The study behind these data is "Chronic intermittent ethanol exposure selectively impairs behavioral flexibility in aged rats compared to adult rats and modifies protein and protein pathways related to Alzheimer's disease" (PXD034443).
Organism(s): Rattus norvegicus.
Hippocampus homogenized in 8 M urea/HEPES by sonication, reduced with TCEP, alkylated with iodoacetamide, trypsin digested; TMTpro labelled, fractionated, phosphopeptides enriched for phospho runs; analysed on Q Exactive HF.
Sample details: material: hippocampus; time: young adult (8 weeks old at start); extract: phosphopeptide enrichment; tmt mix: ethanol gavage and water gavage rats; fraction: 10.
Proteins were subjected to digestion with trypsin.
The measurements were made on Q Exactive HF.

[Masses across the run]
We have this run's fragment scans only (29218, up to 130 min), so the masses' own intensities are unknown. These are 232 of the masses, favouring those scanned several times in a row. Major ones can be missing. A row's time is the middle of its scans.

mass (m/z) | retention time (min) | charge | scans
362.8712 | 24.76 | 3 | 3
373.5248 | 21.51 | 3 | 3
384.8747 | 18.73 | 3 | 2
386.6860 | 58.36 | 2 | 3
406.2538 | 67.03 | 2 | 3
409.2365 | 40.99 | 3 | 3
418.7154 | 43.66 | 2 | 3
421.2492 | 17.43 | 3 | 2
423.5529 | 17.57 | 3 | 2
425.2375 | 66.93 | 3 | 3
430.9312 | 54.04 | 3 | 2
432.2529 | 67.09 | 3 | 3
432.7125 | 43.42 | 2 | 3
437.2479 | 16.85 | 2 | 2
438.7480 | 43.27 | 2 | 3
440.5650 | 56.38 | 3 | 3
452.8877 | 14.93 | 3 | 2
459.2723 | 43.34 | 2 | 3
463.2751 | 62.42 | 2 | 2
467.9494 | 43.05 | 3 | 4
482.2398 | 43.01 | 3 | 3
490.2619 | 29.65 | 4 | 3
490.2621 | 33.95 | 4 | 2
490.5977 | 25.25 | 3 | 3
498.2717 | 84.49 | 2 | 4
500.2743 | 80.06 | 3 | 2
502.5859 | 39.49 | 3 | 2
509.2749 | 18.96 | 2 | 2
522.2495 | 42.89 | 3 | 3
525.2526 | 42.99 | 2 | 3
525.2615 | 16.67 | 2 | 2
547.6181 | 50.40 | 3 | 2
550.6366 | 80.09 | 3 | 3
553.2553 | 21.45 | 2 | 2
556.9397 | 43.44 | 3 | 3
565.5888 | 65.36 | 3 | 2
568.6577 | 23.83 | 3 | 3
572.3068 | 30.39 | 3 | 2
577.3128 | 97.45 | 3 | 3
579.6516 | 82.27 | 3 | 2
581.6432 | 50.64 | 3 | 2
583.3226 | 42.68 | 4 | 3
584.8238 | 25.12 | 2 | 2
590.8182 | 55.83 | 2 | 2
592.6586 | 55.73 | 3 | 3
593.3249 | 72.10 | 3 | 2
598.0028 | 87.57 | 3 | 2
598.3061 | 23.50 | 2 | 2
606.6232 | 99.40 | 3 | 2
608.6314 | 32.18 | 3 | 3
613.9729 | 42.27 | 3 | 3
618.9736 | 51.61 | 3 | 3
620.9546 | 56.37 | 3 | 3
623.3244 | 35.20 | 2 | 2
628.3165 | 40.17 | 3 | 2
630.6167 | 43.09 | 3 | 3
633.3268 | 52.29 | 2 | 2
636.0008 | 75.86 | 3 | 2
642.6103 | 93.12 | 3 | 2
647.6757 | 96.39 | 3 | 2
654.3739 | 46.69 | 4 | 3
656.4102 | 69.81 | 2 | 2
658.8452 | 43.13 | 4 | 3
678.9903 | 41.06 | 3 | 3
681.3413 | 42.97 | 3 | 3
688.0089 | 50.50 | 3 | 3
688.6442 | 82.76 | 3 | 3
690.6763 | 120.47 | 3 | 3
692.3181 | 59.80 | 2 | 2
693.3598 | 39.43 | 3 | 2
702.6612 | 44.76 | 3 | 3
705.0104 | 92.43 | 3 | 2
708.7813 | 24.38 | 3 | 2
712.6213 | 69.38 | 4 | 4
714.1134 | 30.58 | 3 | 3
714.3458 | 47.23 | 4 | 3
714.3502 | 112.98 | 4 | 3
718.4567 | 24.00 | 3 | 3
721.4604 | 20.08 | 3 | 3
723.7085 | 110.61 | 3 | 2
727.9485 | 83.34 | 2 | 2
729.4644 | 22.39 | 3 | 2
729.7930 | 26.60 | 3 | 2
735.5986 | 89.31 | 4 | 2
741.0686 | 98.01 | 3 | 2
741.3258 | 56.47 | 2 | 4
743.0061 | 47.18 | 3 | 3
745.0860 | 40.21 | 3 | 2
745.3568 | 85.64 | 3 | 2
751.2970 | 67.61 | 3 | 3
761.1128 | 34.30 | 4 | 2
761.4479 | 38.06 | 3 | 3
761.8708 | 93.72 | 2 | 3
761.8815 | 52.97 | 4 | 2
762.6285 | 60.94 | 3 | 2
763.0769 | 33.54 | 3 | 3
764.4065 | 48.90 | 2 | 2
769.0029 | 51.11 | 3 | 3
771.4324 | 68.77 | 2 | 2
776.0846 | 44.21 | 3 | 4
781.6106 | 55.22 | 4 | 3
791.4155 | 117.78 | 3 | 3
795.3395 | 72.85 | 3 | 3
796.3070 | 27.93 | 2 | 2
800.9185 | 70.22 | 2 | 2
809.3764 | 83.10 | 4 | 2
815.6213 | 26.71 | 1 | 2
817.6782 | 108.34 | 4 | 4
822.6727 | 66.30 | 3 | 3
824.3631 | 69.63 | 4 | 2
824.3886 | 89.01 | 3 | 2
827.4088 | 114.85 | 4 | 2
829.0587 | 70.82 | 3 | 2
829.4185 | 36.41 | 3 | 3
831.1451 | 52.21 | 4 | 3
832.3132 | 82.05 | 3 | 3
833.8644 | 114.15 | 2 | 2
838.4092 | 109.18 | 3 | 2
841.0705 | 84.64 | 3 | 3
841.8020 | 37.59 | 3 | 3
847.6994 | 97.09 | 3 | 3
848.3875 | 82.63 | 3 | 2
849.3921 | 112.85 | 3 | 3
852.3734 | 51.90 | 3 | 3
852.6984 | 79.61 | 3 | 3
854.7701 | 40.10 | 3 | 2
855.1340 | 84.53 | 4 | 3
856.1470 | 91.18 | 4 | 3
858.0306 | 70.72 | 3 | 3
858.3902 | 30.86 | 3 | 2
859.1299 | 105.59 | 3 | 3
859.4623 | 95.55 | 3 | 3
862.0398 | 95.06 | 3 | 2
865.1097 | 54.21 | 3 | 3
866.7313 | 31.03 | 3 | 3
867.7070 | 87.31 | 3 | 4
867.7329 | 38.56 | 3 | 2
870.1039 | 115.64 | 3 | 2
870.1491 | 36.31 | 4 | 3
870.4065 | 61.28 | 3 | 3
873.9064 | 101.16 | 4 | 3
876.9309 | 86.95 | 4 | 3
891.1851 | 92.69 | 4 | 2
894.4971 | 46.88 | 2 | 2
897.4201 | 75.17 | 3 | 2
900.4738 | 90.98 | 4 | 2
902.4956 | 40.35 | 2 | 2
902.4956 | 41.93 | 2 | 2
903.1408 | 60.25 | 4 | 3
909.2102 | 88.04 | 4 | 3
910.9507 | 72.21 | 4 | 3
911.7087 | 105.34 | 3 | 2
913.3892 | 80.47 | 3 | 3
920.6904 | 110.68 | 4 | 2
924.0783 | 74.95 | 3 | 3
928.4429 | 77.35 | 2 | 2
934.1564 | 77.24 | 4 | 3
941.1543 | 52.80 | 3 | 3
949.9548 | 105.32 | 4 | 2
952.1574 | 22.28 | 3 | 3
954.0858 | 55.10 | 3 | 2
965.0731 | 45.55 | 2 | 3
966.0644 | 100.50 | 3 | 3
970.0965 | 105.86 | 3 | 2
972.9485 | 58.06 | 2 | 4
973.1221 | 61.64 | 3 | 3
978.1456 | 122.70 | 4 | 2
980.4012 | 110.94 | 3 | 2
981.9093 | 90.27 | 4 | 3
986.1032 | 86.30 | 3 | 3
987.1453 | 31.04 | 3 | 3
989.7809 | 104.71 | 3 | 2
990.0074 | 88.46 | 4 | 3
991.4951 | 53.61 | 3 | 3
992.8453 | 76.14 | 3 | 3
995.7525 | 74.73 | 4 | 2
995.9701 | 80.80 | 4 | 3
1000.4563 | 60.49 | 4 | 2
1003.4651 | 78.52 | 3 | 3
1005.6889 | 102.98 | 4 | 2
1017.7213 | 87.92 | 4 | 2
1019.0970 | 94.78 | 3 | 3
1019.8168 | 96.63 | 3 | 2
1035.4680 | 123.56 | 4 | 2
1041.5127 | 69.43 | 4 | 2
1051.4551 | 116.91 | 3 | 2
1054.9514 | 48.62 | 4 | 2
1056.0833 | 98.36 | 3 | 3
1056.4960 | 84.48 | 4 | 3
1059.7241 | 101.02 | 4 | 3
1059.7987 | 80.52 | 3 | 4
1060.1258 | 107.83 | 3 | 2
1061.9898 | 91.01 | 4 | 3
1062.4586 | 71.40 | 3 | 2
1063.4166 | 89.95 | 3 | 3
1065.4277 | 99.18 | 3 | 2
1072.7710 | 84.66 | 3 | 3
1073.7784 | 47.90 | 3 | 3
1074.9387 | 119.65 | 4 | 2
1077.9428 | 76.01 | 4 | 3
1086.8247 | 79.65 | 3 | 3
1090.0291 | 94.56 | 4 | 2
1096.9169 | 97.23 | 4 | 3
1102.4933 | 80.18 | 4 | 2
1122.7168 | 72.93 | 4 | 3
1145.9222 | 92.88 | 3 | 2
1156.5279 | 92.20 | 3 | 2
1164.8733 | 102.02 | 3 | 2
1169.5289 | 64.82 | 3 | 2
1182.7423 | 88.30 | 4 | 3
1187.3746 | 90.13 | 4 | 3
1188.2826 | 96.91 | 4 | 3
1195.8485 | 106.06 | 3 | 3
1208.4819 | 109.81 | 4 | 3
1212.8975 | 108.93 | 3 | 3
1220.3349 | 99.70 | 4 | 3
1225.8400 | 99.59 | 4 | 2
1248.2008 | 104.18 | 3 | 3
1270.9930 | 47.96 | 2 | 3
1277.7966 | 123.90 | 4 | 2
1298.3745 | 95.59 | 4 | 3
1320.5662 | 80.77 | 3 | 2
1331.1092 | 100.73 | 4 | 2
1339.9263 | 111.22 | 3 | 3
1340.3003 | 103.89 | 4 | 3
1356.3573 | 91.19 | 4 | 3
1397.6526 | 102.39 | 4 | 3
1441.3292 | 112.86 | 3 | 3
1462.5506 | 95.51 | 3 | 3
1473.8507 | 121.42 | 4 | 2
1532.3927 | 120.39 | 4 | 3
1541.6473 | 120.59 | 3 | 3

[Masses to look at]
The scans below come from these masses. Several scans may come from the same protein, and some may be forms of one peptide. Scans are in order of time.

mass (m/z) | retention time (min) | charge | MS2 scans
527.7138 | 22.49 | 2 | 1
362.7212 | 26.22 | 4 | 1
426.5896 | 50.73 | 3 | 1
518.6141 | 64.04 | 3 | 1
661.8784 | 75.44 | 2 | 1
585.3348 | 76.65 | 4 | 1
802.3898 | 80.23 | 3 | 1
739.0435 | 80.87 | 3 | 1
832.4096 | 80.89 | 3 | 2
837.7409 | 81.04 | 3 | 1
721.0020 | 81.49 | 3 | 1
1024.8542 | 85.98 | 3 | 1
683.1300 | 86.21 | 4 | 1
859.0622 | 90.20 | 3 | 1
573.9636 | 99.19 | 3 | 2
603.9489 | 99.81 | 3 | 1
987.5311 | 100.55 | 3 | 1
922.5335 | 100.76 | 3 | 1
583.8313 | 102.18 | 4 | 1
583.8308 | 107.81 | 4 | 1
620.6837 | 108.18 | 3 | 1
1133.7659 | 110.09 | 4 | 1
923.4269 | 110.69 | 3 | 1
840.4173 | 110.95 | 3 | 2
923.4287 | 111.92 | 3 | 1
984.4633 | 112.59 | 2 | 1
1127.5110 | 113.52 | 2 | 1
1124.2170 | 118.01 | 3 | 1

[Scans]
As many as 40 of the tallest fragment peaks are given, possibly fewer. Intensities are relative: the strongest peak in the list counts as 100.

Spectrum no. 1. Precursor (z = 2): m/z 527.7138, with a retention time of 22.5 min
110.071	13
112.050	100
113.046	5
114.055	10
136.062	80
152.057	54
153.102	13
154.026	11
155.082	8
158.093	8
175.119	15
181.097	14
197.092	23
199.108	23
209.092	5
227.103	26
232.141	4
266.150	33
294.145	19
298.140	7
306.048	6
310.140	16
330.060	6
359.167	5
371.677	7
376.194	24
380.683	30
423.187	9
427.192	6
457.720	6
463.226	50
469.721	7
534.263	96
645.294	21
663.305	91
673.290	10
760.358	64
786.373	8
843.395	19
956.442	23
Top hit: [+42.0106]-AT[+79.9663]PEASGSGR
Probability: 0.99
Matched peaks: 175.119 y1+ +R, 232.141 y2+ +G, 376.194 y4+ +GS, 463.226 y5+ +S, 534.263 y6+ +A, 663.305 y7+ +E, 760.358 y8+ +P, 380.683 y8++, 114.055 b1+ +[+42.0106]-A, 158.093 y1-NH3+, 359.167 y4-NH3+, 645.294 y7-H2O+, 371.677 y8-H2O++, 843.395 y9-H3PO4+, 197.092 b2-H3PO4+, 294.145 b3-H3PO4+, 423.187 b4-H3PO4+, 199.108 PE-CO internal, 209.092 PE-H2O internal, 227.103 PE internal, 298.140 PEA internal

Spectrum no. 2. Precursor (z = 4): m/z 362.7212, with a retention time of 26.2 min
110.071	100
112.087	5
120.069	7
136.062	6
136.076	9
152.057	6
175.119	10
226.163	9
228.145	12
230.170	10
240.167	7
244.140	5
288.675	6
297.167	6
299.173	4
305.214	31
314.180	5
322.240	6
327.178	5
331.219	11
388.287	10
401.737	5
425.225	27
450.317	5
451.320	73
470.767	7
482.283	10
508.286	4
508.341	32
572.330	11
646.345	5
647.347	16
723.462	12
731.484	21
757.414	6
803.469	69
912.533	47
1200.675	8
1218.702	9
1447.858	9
Top hit: [+304.2071]-RLNDHGK[+304.2071]
Probability: 0.45
Matched peaks: 451.320 y1+ +K[+304.2071], 226.163 y1++, 508.341 y2+ +G, 803.469 b4+, 470.767 b5++ +H, 314.180 b5+++, 1447.858 prec+, 110.071 immonium H, 112.087 immonium R-NH3, 305.214 whole tag

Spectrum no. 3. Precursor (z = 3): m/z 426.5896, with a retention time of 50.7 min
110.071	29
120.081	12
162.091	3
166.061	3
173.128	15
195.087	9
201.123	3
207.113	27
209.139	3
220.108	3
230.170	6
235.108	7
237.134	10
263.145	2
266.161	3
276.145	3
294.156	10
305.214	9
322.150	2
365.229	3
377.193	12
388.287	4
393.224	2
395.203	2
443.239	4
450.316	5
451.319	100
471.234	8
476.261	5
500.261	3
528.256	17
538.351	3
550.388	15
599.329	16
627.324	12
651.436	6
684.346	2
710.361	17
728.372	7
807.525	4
Top hit: SFVHGVTVK[+304.2071]
Probability: 0.99
Matched peaks: 451.319 y1+ +K[+304.2071], 550.388 y2+ +V, 651.436 y3+ +T, 807.525 y5+ +GV, 235.108 b2+ +SF, 471.234 b4+ +VH, 528.256 b5+ +G, 627.324 b6+ +V, 728.372 b7+ +T, 710.361 b7-H2O+, 207.113 a2+, 443.239 a4+, 500.261 a5+, 599.329 a6+, 173.128 VT-CO internal, 195.087 HG internal, 201.123 VT internal, 209.139 VH-CO internal, 237.134 VH internal, 294.156 VHG internal, 393.224 VHGV internal, 395.203 HGVT internal, 110.071 immonium H, 120.081 immonium F, 305.214 whole tag

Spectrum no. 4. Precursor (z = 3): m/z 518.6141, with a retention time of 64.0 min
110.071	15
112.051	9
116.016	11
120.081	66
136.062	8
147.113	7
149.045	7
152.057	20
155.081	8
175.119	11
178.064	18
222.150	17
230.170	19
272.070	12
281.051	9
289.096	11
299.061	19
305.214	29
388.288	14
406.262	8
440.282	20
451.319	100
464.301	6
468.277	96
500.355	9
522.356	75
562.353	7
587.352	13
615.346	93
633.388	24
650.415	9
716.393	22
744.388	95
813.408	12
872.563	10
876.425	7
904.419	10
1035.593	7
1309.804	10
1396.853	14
Top hit: [+304.2071]-YFEC[+57.0215]QAK[+304.2071]
Probability: 0.99
Matched peaks: 451.319 y1+ +K[+304.2071], 522.356 y2+ +A, 650.415 y3+ +Q, 468.277 b1+ +[+304.2071]-Y, 615.346 b2+ +F, 744.388 b3+ +E, 904.419 b4+ +C[+57.0215], 633.388 y3-NH3+, 440.282 a1+, 587.352 a2+, 716.393 a3+, 876.425 a4+, 289.096 C[+57.0215]Q internal, 120.081 immonium F, 305.214 whole tag

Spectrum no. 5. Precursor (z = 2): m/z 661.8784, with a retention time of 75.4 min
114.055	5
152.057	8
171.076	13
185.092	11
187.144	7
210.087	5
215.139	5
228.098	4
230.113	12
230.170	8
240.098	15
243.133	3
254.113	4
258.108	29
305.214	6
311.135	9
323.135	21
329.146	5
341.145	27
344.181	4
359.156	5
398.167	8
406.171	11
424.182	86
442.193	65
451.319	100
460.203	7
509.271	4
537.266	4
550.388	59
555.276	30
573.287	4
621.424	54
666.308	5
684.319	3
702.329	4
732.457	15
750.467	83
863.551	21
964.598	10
Top hit: [+42.0106]-AGSTTIEAVK[+304.2071]
Probability: 0.99
Matched peaks: 451.319 y1+ +K[+304.2071], 550.388 y2+ +V, 621.424 y3+ +A, 750.467 y4+ +E, 863.551 y5+ +I, 964.598 y6+ +T, 114.055 b1+ +[+42.0106]-A, 171.076 b2+ +G, 258.108 b3+ +S, 359.156 b4+ +T, 460.203 b5+ +T, 573.287 b6+ +I, 702.329 b7+ +E, 732.457 y4-H2O+, 240.098 b3-H2O+, 341.145 b4-H2O+, 442.193 b5-H2O+, 555.276 b6-H2O+, 684.319 b7-H2O+, 230.113 a3+, 187.144 TI-CO internal, 215.139 TI internal, 243.133 IE internal, 344.181 TIE internal, 305.214 whole tag

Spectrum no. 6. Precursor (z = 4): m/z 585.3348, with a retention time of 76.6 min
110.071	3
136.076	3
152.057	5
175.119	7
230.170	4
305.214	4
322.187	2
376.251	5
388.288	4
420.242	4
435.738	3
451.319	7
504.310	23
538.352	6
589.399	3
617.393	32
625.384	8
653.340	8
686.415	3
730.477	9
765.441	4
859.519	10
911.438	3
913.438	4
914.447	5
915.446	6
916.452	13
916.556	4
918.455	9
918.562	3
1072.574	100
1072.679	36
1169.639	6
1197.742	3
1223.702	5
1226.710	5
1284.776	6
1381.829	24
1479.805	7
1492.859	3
Top hit: [+304.2071]-AQLLEPSK[+304.2071]S[+79.9663]ASSK[+304.2071]
Probability: 0.85
Next best: [+304.2071]-AQLLEPS[+79.9663]K[+304.2071]SASSK[+304.2071], probability 0.10
The fragments leave the site open.
Matched peaks under the best match: 451.319 y1+ +K[+304.2071], 538.352 y2+ +S, 625.384 y3+ +S, 1479.805 y8+, 376.251 b1+ +[+304.2071]-A, 504.310 b2+ +Q, 617.393 b3+ +L, 730.477 b4+ +L, 859.519 b5+ +E, 765.441 y5-H3PO4+, 1197.742 y6-H3PO4+, 1284.776 y7-H3PO4+, 1381.829 y8-H3PO4+, 589.399 a3+, 305.214 whole tag

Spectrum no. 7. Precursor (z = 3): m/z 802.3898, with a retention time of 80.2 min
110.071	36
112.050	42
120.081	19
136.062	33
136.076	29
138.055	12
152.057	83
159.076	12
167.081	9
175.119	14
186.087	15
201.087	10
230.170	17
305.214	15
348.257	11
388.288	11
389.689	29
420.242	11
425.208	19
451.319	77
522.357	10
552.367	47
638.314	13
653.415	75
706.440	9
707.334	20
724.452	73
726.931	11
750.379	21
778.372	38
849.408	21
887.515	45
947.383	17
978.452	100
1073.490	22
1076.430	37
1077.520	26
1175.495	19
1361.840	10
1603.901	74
Top hit: [+304.2071]-DSMS[+79.9663]AAEVGTGQYATTK[+304.2071]
Probability: 0.98
Matched peaks: 451.319 y1+ +K[+304.2071], 552.367 y2+ +T, 653.415 y3+ +T, 724.452 y4+ +A, 887.515 y5+ +Y, 420.242 b1+ +[+304.2071]-D, 638.314 b3+ +SM, 947.383 b6+ +S[+79.9663]AA, 1076.430 b7+ +E, 1175.495 b8+ +V, 706.440 y4-H2O+, 707.334 b4-H3PO4+, 778.372 b5-H3PO4+, 849.408 b6-H3PO4+, 978.452 b7-H3PO4+, 1077.520 b8-H3PO4+, 159.076 GT internal, 186.087 GQ internal, 201.087 AE internal, 136.076 immonium Y, 305.214 whole tag

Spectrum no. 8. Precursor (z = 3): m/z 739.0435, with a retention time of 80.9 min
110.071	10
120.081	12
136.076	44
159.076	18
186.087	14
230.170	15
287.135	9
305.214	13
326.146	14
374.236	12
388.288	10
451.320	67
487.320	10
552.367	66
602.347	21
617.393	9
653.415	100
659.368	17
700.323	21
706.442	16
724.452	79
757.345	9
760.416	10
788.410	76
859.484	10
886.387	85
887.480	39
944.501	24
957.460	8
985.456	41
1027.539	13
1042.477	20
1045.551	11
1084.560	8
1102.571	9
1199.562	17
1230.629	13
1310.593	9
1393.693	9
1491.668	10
Top hit: [+304.2071]-S[+79.9663]LDGEVGTGQYATTK[+304.2071]
Probability: 0.99
Matched peaks: 451.320 y1+ +K[+304.2071], 552.367 y2+ +T, 653.415 y3+ +T, 724.452 y4+ +A, 700.323 b3+ +[+304.2071]-S[+79.9663]LD, 757.345 b4+ +G, 886.387 b5+ +E, 985.456 b6+ +V, 1042.477 b7+ +G, 1491.668 b11+, 706.442 y4-H2O+, 487.320 b2-H3PO4+, 602.347 b3-H3PO4+, 659.368 b4-H3PO4+, 788.410 b5-H3PO4+, 887.480 b6-H3PO4+, 944.501 b7-H3PO4+, 1045.551 b8-H3PO4+, 1102.571 b9-H3PO4+, 1230.629 b10-H3PO4+, 1310.593 b10-H2O+, 1393.693 b11-H3PO4+, 957.460 a6+, 159.076 GT internal, 186.087 GQ internal, 287.135 TGQ internal, 136.076 immonium Y, 305.214 whole tag

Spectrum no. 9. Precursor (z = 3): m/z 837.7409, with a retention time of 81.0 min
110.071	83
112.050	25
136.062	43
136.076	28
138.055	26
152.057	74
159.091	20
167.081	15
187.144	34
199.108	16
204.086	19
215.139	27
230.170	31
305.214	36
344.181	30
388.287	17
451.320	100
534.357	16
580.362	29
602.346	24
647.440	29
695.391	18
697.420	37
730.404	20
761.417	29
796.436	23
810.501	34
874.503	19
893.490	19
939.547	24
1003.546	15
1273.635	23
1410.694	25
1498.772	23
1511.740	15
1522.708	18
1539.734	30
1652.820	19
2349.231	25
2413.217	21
Top hit: [+304.2071]-S[+79.9663]LDGASVNENHEIYM[+15.9949]K[+304.2071]
Probability: 0.90
Matched peaks: 451.320 y1+ +K[+304.2071], 761.417 y3+ +YM[+15.9949], 874.503 y4+ +I, 1003.546 y5+ +E, 534.357 y2-CH4SO+, 697.420 y3-CH4SO+, 810.501 y4-CH4SO+, 939.547 y5-CH4SO+, 602.346 b3-H3PO4+, 730.404 b5-H3PO4+, 1273.635 b10-H3PO4+, 1410.694 b11-H3PO4+, 1539.734 b12-H3PO4+, 1652.820 b13-H3PO4+, 110.071 immonium H, 136.076 immonium Y, 305.214 whole tag

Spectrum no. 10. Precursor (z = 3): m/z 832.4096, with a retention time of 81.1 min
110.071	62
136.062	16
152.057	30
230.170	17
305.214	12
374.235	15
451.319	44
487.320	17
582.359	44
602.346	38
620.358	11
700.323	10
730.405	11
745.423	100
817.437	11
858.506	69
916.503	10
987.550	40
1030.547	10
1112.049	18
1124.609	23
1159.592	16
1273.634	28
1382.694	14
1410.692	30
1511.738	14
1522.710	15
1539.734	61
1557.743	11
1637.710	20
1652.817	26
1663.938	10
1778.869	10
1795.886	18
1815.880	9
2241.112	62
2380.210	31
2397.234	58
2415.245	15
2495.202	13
Relative to scan 9, this peptide measures about 15.99 Da lighter. The peaks in common include that scan's y1+. Shifted by that mass: scan 9's y3+ to 745.423, y4+ to 858.506, y5+ to 987.550.
Top hit: [+304.2071]-S[+79.9663]LDGASVNENHEIYMK[+304.2071]
Probability: 0.99
Matched peaks: 451.319 y1+ +K[+304.2071], 582.359 y2+ +M, 745.423 y3+ +Y, 858.506 y4+ +I, 987.550 y5+ +E, 1124.609 y6+ +H, 1795.886 y13+, 700.323 b3+ +[+304.2071]-S[+79.9663]LD, 1637.710 b12+, 1778.869 y13-NH3+, 487.320 b2-H3PO4+, 602.346 b3-H3PO4+, 730.405 b5-H3PO4+, 817.437 b6-H3PO4+, 916.503 b7-H3PO4+, 1030.547 b8-H3PO4+, 1159.592 b9-H3PO4+, 1273.634 b10-H3PO4+, 1410.692 b11-H3PO4+, 1539.734 b12-H3PO4+, 1652.817 b13-H3PO4+, 1815.880 b14-H3PO4+, 2495.202 prec+, 110.071 immonium H, 305.214 whole tag

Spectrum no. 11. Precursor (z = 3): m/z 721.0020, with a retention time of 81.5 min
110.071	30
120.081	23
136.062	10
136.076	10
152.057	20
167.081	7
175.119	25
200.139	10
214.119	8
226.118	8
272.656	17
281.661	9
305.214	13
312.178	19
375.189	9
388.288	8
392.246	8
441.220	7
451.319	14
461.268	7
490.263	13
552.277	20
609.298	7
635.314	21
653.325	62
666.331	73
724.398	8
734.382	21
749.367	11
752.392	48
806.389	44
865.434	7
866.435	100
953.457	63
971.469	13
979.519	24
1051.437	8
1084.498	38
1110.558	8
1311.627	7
Top hit: [+304.2071]-SC[+57.0215]TVNIMFGT[+79.9663]PQEHR
Probability: 0.99
Matched peaks: 175.119 y1+ +R, 312.178 y2+ +H, 441.220 y3+ +E, 666.331 y5+ +PQ, 1051.437 y8+ +FGT[+79.9663], 392.246 b1+ +[+304.2071]-S, 552.277 b2+ +C[+57.0215], 653.325 b3+ +T, 752.392 b4+ +V, 866.435 b5+ +N, 979.519 b6+ +I, 1110.558 b7+ +M, 749.367 y6-H3PO4+, 375.189 y6-H3PO4++, 806.389 y7-H3PO4+, 953.457 y8-H3PO4+, 1084.498 y9-H3PO4+, 1311.627 y11-H3PO4+, 635.314 b3-H2O+, 734.382 b4-H2O+, 724.398 a4+, 214.119 VN internal, 226.118 PQ internal, 110.071 immonium H, 120.081 immonium F, 305.214 whole tag

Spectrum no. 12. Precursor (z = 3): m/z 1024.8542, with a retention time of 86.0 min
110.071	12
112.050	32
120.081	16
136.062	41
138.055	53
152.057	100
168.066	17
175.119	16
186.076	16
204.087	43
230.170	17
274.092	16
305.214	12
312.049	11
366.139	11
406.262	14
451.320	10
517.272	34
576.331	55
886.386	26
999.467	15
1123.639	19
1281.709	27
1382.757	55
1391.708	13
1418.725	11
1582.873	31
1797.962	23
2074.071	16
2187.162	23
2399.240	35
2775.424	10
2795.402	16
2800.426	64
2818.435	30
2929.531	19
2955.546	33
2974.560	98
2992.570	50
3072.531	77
Top hit: [+304.2071]-TTS[+79.9663]PDLFESQSLTSASSK[+304.2071]PSSAR
Probability: 0.90
Next best: [+304.2071]-TT[+79.9663]SPDLFESQSLTSASSK[+304.2071]PSSAR, probability 0.05
The fragments leave the site open.
Matched peaks under the best match: 175.119 y1+ +R, 517.272 y5+, 1123.639 y8+ +SSK[+304.2071], 1281.709 y10+ +SA, 1382.757 y11+ +T, 1582.873 y13+ +SL, 1797.962 y15+ +SQ, 2074.071 y17+ +FE, 2187.162 y18+ +L, 2399.240 y20+ +PD, 406.262 b1+ +[+304.2071]-T, 886.386 b5+, 999.467 b6+ +L, 576.331 b3-H3PO4+, 2800.426 b22-H3PO4+, 3072.531 prec+, 120.081 immonium F, 305.214 whole tag

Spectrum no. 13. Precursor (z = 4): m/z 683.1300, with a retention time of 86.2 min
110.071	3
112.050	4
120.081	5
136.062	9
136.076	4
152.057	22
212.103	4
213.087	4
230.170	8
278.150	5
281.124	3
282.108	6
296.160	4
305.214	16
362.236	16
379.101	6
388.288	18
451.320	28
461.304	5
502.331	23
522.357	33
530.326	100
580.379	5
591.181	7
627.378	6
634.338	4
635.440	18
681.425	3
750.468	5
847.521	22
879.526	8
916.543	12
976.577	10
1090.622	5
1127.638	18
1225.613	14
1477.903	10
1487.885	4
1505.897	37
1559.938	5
Top hit: unidentified

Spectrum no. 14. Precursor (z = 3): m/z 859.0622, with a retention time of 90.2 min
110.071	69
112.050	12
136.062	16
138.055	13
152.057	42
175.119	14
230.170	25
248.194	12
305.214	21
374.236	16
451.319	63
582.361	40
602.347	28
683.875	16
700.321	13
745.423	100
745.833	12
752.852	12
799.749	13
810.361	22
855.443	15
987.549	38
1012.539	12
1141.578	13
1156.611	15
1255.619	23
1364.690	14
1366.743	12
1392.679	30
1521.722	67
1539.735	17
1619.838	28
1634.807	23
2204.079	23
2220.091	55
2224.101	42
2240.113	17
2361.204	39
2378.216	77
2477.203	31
Relative to scan 10, this peptide measures about 79.96 Da heavier. The peaks in common include scan 10's b3+, y1+, y2+, y3+ and y5+.
Top hit: [+304.2071]-S[+79.9663]LDGAS[+79.9663]VNENHEIYMK[+304.2071]
Probability: 0.90
Matched peaks: 451.319 y1+ +K[+304.2071], 582.361 y2+ +M, 745.423 y3+ +Y, 987.549 y5+ +EI, 700.321 b3+ +[+304.2071]-S[+79.9663]LD, 602.347 b3-H3PO4+, 745.833 b11-H3PO4++, 110.071 immonium H, 305.214 whole tag

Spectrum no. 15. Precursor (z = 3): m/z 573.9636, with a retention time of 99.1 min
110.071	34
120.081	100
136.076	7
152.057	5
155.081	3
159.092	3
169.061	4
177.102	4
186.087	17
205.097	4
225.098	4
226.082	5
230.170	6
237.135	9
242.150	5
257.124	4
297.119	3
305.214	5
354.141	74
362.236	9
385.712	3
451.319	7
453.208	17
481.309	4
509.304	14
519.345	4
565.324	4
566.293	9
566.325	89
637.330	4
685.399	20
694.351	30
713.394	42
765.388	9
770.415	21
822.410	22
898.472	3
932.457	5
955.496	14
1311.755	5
Top hit: [+304.2071]-GFGFGQGAGALVHS[-18.0106]E
Probability: 0.75
Next best: [+304.2071]-GFGFGQGAGALVHSE[-18.0106], probability 0.10
The fragments leave the site open.
Matched peaks under the best match: 354.141 y3+ +HS[-18.0106]E, 453.208 y4+ +V, 566.293 y5+ +L, 637.330 y6+ +A, 694.351 y7+ +G, 765.388 y8+ +A, 822.410 y9+ +G, 362.236 b1+ +[+304.2071]-G, 509.304 b2+ +F, 566.325 b3+ +G, 713.394 b4+ +F, 770.415 b5+ +G, 898.472 b6+ +Q, 955.496 b7+ +G, 932.457 y10-H2O+, 481.309 a2+, 685.399 a4+, 177.102 FG-CO internal, 186.087 GQ internal, 205.097 FG internal, 237.135 VH internal, 242.150 GAL internal, 257.124 QGA internal, 110.071 immonium H, 120.081 immonium F, 305.214 whole tag

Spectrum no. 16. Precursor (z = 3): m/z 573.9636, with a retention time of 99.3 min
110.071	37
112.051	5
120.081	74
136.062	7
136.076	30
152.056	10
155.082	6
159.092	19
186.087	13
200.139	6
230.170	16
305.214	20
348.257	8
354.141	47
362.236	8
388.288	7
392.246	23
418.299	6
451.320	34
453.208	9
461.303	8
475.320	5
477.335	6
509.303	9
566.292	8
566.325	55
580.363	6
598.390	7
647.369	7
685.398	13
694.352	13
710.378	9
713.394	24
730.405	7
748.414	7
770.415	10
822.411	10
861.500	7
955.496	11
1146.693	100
Top hit: [+304.2071]-GFGFGQGAGALVHS[-18.0106]E
Probability: 0.80
Next best: [+304.2071]-GFGFGQGAGALVHSE[-18.0106], probability 0.10
The fragments leave the site open.
Matched peaks under the best match: 354.141 y3+ +HS[-18.0106]E, 453.208 y4+ +V, 566.292 y5+ +L, 694.352 y7+ +GA, 822.411 y9+ +GA, 362.236 b1+ +[+304.2071]-G, 509.303 b2+ +F, 566.325 b3+ +G, 713.394 b4+ +F, 770.415 b5+ +G, 955.496 b7+ +QG, 685.398 a4+, 186.087 GQ internal, 110.071 immonium H, 120.081 immonium F, 305.214 whole tag

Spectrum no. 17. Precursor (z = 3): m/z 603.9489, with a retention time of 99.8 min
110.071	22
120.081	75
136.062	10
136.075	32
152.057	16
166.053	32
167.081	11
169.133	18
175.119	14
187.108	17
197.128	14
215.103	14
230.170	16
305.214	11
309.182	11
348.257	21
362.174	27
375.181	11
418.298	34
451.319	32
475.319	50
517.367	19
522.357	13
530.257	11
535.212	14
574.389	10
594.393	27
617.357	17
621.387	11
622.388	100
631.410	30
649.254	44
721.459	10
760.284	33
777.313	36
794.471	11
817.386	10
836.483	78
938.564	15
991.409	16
Top hit: [+304.2071]-LGFVDVQNC[+57.0215]MS[+79.9663]R
Probability: 0.99
Matched peaks: 175.119 y1+ +R, 418.298 b1+ +[+304.2071]-L, 475.319 b2+ +G, 622.388 b3+ +F, 721.459 b4+ +V, 836.483 b5+ +D, 375.181 y3-H3PO4+, 535.212 y4-H3PO4+, 649.254 y5-H3PO4+, 777.313 y6-H3PO4+, 991.409 y8-H3PO4+, 594.393 a3+, 187.108 VD-CO internal, 215.103 VD internal, 362.174 FVD internal, 120.081 immonium F, 305.214 whole tag

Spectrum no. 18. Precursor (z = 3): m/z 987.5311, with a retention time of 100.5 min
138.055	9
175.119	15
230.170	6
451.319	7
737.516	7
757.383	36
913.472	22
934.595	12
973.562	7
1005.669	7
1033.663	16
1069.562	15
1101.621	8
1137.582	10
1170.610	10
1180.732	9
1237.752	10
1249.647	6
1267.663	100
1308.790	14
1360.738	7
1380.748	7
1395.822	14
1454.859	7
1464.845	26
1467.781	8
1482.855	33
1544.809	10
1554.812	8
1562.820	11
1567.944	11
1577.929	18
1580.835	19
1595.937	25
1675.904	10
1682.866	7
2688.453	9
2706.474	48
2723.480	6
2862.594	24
Top hit: [+304.2071]-K[+304.2071]QS[+79.9663]VFGASSLPTGVGVPEQLDR
Probability: 0.99
Matched peaks: 175.119 y1+ +R, 757.383 y6+, 913.472 y8+ +GV, 1069.562 y10+ +GV, 1170.610 y11+ +T, 1267.663 y12+ +P, 1380.748 y13+ +L, 1467.781 y14+ +S, 1554.812 y15+ +S, 1682.866 y17+ +GA, 737.516 b1+ +[+304.2071]-K[+304.2071], 1580.835 b9+, 1249.647 y12-H2O+, 934.595 b3-H3PO4+, 1033.663 b4-H3PO4+, 1180.732 b5-H3PO4+, 1237.752 b6-H3PO4+, 1308.790 b7-H3PO4+, 1395.822 b8-H3PO4+, 1482.855 b9-H3PO4+, 1562.820 b9-H2O+, 1595.937 b10-H3PO4+, 1675.904 b10-H2O+

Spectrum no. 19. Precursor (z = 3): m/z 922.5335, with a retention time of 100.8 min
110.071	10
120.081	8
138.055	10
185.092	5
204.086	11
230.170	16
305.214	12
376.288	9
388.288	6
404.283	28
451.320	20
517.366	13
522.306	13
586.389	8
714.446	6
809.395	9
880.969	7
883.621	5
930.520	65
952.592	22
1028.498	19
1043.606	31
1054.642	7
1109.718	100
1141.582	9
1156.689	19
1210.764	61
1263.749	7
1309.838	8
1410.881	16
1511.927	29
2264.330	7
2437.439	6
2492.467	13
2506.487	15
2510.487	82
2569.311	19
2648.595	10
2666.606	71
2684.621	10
Top hit: [+304.2071]-VISQT[+79.9663]N[+0.9840]LITTVTPEK[+304.2071]K[+304.2071]
Probability: 0.90
Matched peaks: 451.320 y1+ +K[+304.2071], 883.621 y2+ +K[+304.2071], 1109.718 y4+ +PE, 1210.764 y5+ +T, 1309.838 y6+ +V, 1410.881 y7+ +T, 1511.927 y8+ +T, 404.283 b1+ +[+304.2071]-V, 517.366 b2+ +I, 1028.498 b6+, 1141.582 b7+ +L, 2264.330 y15-H3PO4+, 586.389 b3-H2O+, 714.446 b4-H2O+, 930.520 b6-H3PO4+, 1043.606 b7-H3PO4+, 1156.689 b8-H3PO4+, 376.288 a1+, 305.214 whole tag

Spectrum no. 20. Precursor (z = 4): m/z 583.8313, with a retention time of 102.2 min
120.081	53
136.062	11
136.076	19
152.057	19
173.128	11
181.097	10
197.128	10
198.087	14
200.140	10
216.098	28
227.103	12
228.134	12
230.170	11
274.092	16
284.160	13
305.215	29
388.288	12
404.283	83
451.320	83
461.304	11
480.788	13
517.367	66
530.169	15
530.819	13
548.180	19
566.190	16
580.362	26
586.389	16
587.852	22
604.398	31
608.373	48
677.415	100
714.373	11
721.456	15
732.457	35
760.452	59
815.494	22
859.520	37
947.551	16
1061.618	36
Compared with scan 19, the neutral mass is about 433.28 Da lighter. Shared peaks include that scan's b1+, b2+ and y1+.
Top hit: [+304.2071]-VISQTNLITTVT[+79.9663]PEK[+304.2071]
Probability: 0.99
Matched peaks: 451.320 y1+ +K[+304.2071], 580.362 y2+ +E, 677.415 y3+ +P, 404.283 b1+ +[+304.2071]-V, 517.367 b2+ +I, 604.398 b3+ +S, 732.457 b4+ +Q, 947.551 b6+ +TN, 760.452 y4-H3PO4+, 859.520 y5-H3PO4+, 480.788 y6-H3PO4++, 1061.618 y7-H3PO4+, 587.852 y8-H3PO4++, 586.389 b3-H2O+, 815.494 b5-H2O+, 198.087 SQ-H2O internal, 200.140 NL-CO internal, 216.098 SQ internal, 227.103 PE internal, 228.134 NL internal, 305.215 whole tag

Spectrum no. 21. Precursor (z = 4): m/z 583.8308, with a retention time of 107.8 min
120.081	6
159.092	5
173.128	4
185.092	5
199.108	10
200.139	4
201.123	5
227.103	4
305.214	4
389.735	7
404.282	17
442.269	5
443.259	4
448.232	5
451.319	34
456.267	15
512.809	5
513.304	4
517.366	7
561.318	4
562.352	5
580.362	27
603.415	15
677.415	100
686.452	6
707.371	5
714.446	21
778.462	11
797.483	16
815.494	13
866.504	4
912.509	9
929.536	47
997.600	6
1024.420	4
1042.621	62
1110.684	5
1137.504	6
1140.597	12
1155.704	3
The same precursor as scan 20, but 6 min later. A modification may sit on another residue here, which would move the fragments between the two sites. The peaks in common include scan 20's b1+, b2+, y1+, y2+ and y3+.
Top hit: [+304.2071]-VIS[+79.9663]QTNLITTVTPEK[+304.2071]
Probability: 0.85
Next best: [+304.2071]-VISQT[+79.9663]NLITTVTPEK[+304.2071], probability 0.15
The fragments leave the site open.
Matched peaks under the best match: 451.319 y1+ +K[+304.2071], 580.362 y2+ +E, 677.415 y3+ +P, 778.462 y4+ +T, 389.735 y4++, 404.282 b1+ +[+304.2071]-V, 517.366 b2+ +I, 1140.597 b7+, 562.352 y2-H2O+, 714.446 b4-H3PO4+, 815.494 b5-H3PO4+, 929.536 b6-H3PO4+, 1042.621 b7-H3PO4+, 1155.704 b8-H3PO4+, 173.128 TV-CO internal, 199.108 TP internal, 201.123 TV internal, 227.103 PE internal, 442.269 TNLI internal, 305.214 whole tag

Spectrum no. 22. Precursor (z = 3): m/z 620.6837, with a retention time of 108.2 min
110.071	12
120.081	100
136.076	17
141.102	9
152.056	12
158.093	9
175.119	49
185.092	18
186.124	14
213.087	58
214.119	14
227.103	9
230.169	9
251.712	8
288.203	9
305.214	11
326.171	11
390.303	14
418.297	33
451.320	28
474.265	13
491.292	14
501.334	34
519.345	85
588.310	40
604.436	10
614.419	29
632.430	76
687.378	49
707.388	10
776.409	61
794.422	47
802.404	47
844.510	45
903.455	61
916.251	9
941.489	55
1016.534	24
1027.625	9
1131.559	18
Top hit: [+304.2071]-ITIPDLTDVNAIDR
Probability: 0.99
Matched peaks: 175.119 y1+ +R, 474.265 y4+ +AID, 588.310 y5+ +N, 687.378 y6+ +V, 802.404 y7+ +D, 903.455 y8+ +T, 1016.534 y9+ +L, 1131.559 y10+ +D, 418.297 b1+ +[+304.2071]-I, 519.345 b2+ +T, 632.430 b3+ +I, 844.510 b5+ +PD, 158.093 y1-NH3+, 501.334 b2-H2O+, 614.419 b3-H2O+, 390.303 a1+, 604.436 a3+, 185.092 PD-CO internal, 186.124 VN-CO internal, 213.087 PD internal, 214.119 VN internal, 326.171 IPD internal, 305.214 whole tag

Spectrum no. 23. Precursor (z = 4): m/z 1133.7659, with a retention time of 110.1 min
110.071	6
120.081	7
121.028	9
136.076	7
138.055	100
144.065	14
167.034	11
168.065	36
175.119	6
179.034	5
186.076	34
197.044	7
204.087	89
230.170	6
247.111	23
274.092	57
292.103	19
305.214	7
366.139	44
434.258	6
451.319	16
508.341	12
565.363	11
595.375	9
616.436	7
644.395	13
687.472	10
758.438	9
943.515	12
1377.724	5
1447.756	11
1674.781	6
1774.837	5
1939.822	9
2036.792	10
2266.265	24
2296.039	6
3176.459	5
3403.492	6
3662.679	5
Top hit: [+304.2071]-EPIPEEQELDFQGLEEEEEEPS[+79.9663]DGVDEEGPEAGGK[+304.2071] selected as M+1
Probability: 0.60
Matched peaks: 451.319 y1+ +K[+304.2071], 508.341 y2+ +G, 565.363 y3+ +G, 434.258 b1+ +[+304.2071]-E, 644.395 b3+ +PI, 1939.822 y16-NH3+, 120.081 immonium F, 305.214 whole tag

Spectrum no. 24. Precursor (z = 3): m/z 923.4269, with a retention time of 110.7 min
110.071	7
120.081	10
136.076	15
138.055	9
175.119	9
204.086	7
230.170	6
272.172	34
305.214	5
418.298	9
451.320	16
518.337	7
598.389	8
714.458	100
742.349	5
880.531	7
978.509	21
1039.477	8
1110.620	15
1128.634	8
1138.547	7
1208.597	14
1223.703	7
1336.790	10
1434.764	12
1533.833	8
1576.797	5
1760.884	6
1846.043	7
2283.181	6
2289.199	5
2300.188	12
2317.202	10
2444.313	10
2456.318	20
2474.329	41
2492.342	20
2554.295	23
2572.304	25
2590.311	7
Top hit: [+304.2071]-GRLT[+79.9663]PSPDIIVLS[+79.9663]DNEASS[+79.9663]PR
Probability: 0.55
Next best: [+304.2071]-GRLTPS[+79.9663]PDIIVLS[+79.9663]DNEASS[+79.9663]PR, probability 0.15; [+304.2071]-GRLT[+79.9663]PSPDIIVLS[+79.9663]DNEAS[+79.9663]SPR, probability 0.10
The fragments leave the site open.
Matched peaks under the best match: 175.119 y1+ +R, 272.172 y2+ +P, 518.337 b2+ +[+304.2071]-GR, 1208.597 b8+, 1434.764 b10+ +II, 1533.833 b11+ +V, 742.349 y7-H3PO4+, 714.458 b4-H3PO4+, 978.509 b6-H2O+, 1110.620 b8-H3PO4+, 1223.703 b9-H3PO4+, 1336.790 b10-H3PO4+, 305.214 whole tag

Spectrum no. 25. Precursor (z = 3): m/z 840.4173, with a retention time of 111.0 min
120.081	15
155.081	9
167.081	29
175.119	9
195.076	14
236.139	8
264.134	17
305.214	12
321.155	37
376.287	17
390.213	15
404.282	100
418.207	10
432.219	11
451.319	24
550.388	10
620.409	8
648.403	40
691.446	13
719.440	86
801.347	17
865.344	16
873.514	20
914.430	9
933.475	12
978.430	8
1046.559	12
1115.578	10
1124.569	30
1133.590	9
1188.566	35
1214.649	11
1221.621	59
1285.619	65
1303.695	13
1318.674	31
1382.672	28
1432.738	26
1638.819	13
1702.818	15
Top hit: [+304.2071]-VPFAPGPS[+79.9663]PPPLLGNM[+15.9949]DQER
Probability: 0.99
Matched peaks: 175.119 y1+ +R, 432.219 y3+ +QE, 865.344 y7+, 978.430 y8+ +L, 1188.566 y10+ +PL, 1285.619 y11+ +P, 1382.672 y12+ +P, 404.282 b1+ +[+304.2071]-V, 648.403 b3+ +PF, 719.440 b4+ +A, 873.514 b6+ +PG, 801.347 y7-CH4SO+, 914.430 y8-CH4SO+, 1124.569 y10-CH4SO+, 1221.621 y11-CH4SO+, 1318.674 y12-CH4SO+, 1702.818 y16-H3PO4+, 376.287 a1+, 620.409 a3+, 691.446 a4+, 155.081 PG internal, 120.081 immonium F, 305.214 whole tag

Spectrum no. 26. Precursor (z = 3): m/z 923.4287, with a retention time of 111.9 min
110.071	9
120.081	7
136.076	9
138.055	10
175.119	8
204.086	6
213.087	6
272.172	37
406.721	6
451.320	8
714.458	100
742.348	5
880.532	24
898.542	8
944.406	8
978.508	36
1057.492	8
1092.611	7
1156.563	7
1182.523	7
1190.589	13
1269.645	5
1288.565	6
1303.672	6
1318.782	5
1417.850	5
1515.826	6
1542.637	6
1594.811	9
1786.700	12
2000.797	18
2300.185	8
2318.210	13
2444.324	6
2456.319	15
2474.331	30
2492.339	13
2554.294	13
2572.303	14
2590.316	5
Top hit: [+304.2071]-GRLT[+79.9663]PS[+79.9663]PDIIVLSDNEASS[+79.9663]PR
Probability: 0.90
Next best: [+304.2071]-GRLT[+79.9663]PS[+79.9663]PDIIVLSDNEAS[+79.9663]SPR, probability 0.05
The fragments leave the site open.
Matched peaks under the best match: 175.119 y1+ +R, 272.172 y2+ +P, 406.721 b4++, 1288.565 b8+, 742.348 y7-H3PO4+, 944.406 y9-H3PO4+, 1057.492 y10-H3PO4+, 1156.563 y11-H3PO4+, 1269.645 y12-H3PO4+, 1594.811 y15-H3PO4+, 714.458 b4-H3PO4+, 978.508 b6-H3PO4+, 1190.589 b8-H3PO4+, 1303.672 b9-H3PO4+, 1515.826 b11-H3PO4+, 213.087 PD internal

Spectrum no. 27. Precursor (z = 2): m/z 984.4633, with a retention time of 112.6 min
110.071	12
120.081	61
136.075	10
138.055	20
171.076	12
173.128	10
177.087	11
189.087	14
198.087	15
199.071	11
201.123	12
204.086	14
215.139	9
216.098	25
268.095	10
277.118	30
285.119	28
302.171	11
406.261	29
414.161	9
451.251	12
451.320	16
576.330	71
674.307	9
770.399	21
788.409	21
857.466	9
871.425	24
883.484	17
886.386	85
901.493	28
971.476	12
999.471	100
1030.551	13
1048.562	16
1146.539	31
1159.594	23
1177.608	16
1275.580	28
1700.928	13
Against scan 12, this peptide measures about 1104.63 Da lighter. Shared peaks include that scan's b1+, b5+ and b6+. Moved by the same mass: scan 12's y10+ to 177.087 (y2+ here).
Top hit: [+304.2071]-TTS[+79.9663]PDLFESQSLTSA
Probability: 0.85
Next best: [+304.2071]-TT[+79.9663]SPDLFESQSLTSA, probability 0.10
The fragments leave the site open.
Matched peaks under the best match: 177.087 y2+ +SA, 406.261 b1+ +[+304.2071]-T, 674.307 b3+ +TS[+79.9663], 886.386 b5+ +PD, 999.471 b6+ +L, 1146.539 b7+ +F, 1275.580 b8+ +E, 576.330 b3-H3PO4+, 788.409 b5-H3PO4+, 901.493 b6-H3PO4+, 1048.562 b7-H3PO4+, 1177.608 b8-H3PO4+, 971.476 a6+, 171.076 TS-H2O internal, 173.128 SL-CO internal, 189.087 TS internal, 198.087 SQ-H2O internal, 201.123 SL internal, 215.139 LT internal, 216.098 SQ internal, 277.118 FE internal, 302.171 SLT internal, 120.081 immonium F

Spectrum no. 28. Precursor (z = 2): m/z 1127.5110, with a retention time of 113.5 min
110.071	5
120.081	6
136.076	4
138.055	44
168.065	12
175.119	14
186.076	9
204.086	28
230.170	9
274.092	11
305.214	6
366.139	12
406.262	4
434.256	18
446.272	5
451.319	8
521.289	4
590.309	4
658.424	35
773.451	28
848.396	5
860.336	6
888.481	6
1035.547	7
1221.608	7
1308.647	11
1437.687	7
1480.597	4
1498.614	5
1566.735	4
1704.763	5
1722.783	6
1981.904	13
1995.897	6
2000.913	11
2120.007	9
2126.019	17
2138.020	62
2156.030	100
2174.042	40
Top hit: [+304.2071]-ESS[+79.9663]EESGEFDDLVSALR
Probability: 0.98
Matched peaks: 175.119 y1+ +R, 446.272 y4+ +SAL, 658.424 y6+ +LV, 773.451 y7+ +D, 888.481 y8+ +D, 1035.547 y9+ +F, 1221.608 y11+ +GE, 1308.647 y12+ +S, 1437.687 y13+ +E, 1566.735 y14+ +E, 434.256 b1+ +[+304.2071]-E, 521.289 b2+ +S, 1722.783 y16-H3PO4+, 590.309 b3-H3PO4+, 848.396 b5-H3PO4+, 1498.614 b11-H3PO4+, 1981.904 b16-H3PO4+, 406.262 a1+, 120.081 immonium F, 305.214 whole tag

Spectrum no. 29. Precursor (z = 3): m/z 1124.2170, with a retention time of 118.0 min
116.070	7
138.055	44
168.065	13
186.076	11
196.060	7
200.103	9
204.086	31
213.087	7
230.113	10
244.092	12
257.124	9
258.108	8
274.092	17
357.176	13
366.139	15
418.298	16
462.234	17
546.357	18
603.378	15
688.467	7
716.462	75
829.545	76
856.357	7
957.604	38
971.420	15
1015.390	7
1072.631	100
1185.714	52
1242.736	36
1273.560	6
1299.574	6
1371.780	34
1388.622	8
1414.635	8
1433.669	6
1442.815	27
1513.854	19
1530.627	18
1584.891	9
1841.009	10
Top hit: [+304.2071]-LQGLLQDLGEAAAQQPPPTS[+79.9663]PGWDTGQNP
Probability: 0.85
Next best: [+304.2071]-LQGLLQDLGEAAAQQPPPT[+79.9663]SPGWDTGQNP, probability 0.10
The fragments leave the site open.
Matched peaks under the best match: 116.070 y1+ +P, 230.113 y2+ +N, 971.420 y9+, 1530.627 y14+, 418.298 b1+ +[+304.2071]-L, 546.357 b2+ +Q, 603.378 b3+ +G, 716.462 b4+ +L, 829.545 b5+ +L, 957.604 b6+ +Q, 1072.631 b7+ +D, 1185.714 b8+ +L, 1242.736 b9+ +G, 1371.780 b10+ +E, 1442.815 b11+ +A, 1513.854 b12+ +A, 1584.891 b13+ +A, 1841.009 b15+ +QQ, 213.087 y2-NH3+, 856.357 y8-H2O+, 688.467 a4+, 200.103 AQ internal, 244.092 QD internal, 257.124 QQ internal, 258.108 GEA internal, 357.176 LQD internal

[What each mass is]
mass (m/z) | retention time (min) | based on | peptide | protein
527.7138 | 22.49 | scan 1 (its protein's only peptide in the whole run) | [+42.0106]-AT[+79.9663]PEASGSGR | Cyb5b (rests on one peptide)
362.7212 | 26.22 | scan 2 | [+304.2071]-RLNDHGK[+304.2071] (only a guess) | Epn2 (or a close relative), if the peptide is right
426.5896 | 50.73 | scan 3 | SFVHGVTVK[+304.2071] | Gabrb2 (or a close relative)
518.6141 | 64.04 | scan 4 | [+304.2071]-YFEC[+57.0215]QAK[+304.2071] | Tbcb
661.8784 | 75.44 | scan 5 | [+42.0106]-AGSTTIEAVK[+304.2071] | RCG62531, isoform CRA_d (A6J6J9)
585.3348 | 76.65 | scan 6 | [+304.2071]-AQLLEPSK[+304.2071]S[+79.9663]ASSK[+304.2071] (site uncertain) | Drg2
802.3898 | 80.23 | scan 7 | [+304.2071]-DSMS[+79.9663]AAEVGTGQYATTK[+304.2071] | Epb41l3
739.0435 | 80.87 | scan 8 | [+304.2071]-S[+79.9663]LDGEVGTGQYATTK[+304.2071] | a variant or close relative of Epb41l3
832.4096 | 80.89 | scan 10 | [+304.2071]-S[+79.9663]LDGASVNENHEIYMK[+304.2071] | Epb41l3
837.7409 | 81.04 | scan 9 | [+304.2071]-S[+79.9663]LDGASVNENHEIYM[+15.9949]K[+304.2071] | Epb41l3
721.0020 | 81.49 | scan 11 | [+304.2071]-SC[+57.0215]TVNIMFGT[+79.9663]PQEHR | Ncoa5
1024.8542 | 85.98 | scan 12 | [+304.2071]-TTS[+79.9663]PDLFESQSLTSASSK[+304.2071]PSSAR (site uncertain) | Epn2
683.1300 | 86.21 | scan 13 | unknown | -
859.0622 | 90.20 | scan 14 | [+304.2071]-S[+79.9663]LDGAS[+79.9663]VNENHEIYMK[+304.2071] | Epb41l3
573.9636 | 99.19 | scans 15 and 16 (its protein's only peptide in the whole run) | [+304.2071]-GFGFGQGAGALVHS[-18.0106]E (site uncertain) | Csrp1 (rests on one peptide)
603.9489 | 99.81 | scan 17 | [+304.2071]-LGFVDVQNC[+57.0215]MS[+79.9663]R | Itpr3
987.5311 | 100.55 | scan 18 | [+304.2071]-K[+304.2071]QS[+79.9663]VFGASSLPTGVGVPEQLDR | Itpr3
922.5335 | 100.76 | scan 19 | [+304.2071]-VISQT[+79.9663]N[+0.9840]LITTVTPEK[+304.2071]K[+304.2071] | Epb41l3
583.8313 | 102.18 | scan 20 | [+304.2071]-VISQTNLITTVT[+79.9663]PEK[+304.2071] | Epb41l3
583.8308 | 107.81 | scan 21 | [+304.2071]-VIS[+79.9663]QTNLITTVTPEK[+304.2071] (site uncertain) | Epb41l3
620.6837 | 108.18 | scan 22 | [+304.2071]-ITIPDLTDVNAIDR | Gabrb2
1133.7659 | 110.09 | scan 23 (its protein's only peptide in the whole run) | [+304.2071]-EPIPEEQELDFQGLEEEEEEPS[+79.9663]DGVDEEGPEAGGK[+304.2071] selected as M+1 (uncertain) | Gigyf1, if the peptide is right (rests on one peptide)
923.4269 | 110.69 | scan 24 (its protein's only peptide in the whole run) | [+304.2071]-GRLT[+79.9663]PSPDIIVLS[+79.9663]DNEASS[+79.9663]PR (site uncertain) | Gatad2b (rests on one peptide)
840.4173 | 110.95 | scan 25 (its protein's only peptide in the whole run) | [+304.2071]-VPFAPGPS[+79.9663]PPPLLGNM[+15.9949]DQER | Gigyf1 (rests on one peptide)
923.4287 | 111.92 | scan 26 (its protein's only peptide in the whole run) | [+304.2071]-GRLT[+79.9663]PS[+79.9663]PDIIVLSDNEASS[+79.9663]PR (site uncertain) | Gatad2b (rests on one peptide)
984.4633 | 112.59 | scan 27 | [+304.2071]-TTS[+79.9663]PDLFESQSLTSA (site uncertain) | Epn2
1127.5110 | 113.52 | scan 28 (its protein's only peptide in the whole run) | [+304.2071]-ESS[+79.9663]EESGEFDDLVSALR | Daam1 (rests on one peptide)
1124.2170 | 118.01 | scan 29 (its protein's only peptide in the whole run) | [+304.2071]-LQGLLQDLGEAAAQQPPPTS[+79.9663]PGWDTGQNP (site uncertain) | Hexd (rests on one peptide)

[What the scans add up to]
- Scans 3 and 22: 2 peptides of Gamma-aminobutyric acid receptor subunit beta-2 (Gabrb2, P63138). These scans cover residues 128-136 and 438-451 of its 474 residues. 1 of the peptides could also come from a close relative.
- Scans 7, 8, 9, 10, 14, 19, 20 and 21: 5 peptides of Erythrocyte membrane protein band 4.1-like 3 (Epb41l3, A6KF70) or of its close relatives.
- Scans 12 and 27: 2 peptides of Epsin-2 (Epn2, Q9Z1Z3). These scans cover residues 429-451 of its 583 residues. Scan 2 may belong here too.
- Scans 17 and 18: 2 peptides of Inositol 1,4,5-trisphosphate-gated calcium channel ITPR3 (Itpr3, Q63269). These scans cover residues 932-953 and 2659-2670 of its 2670 residues.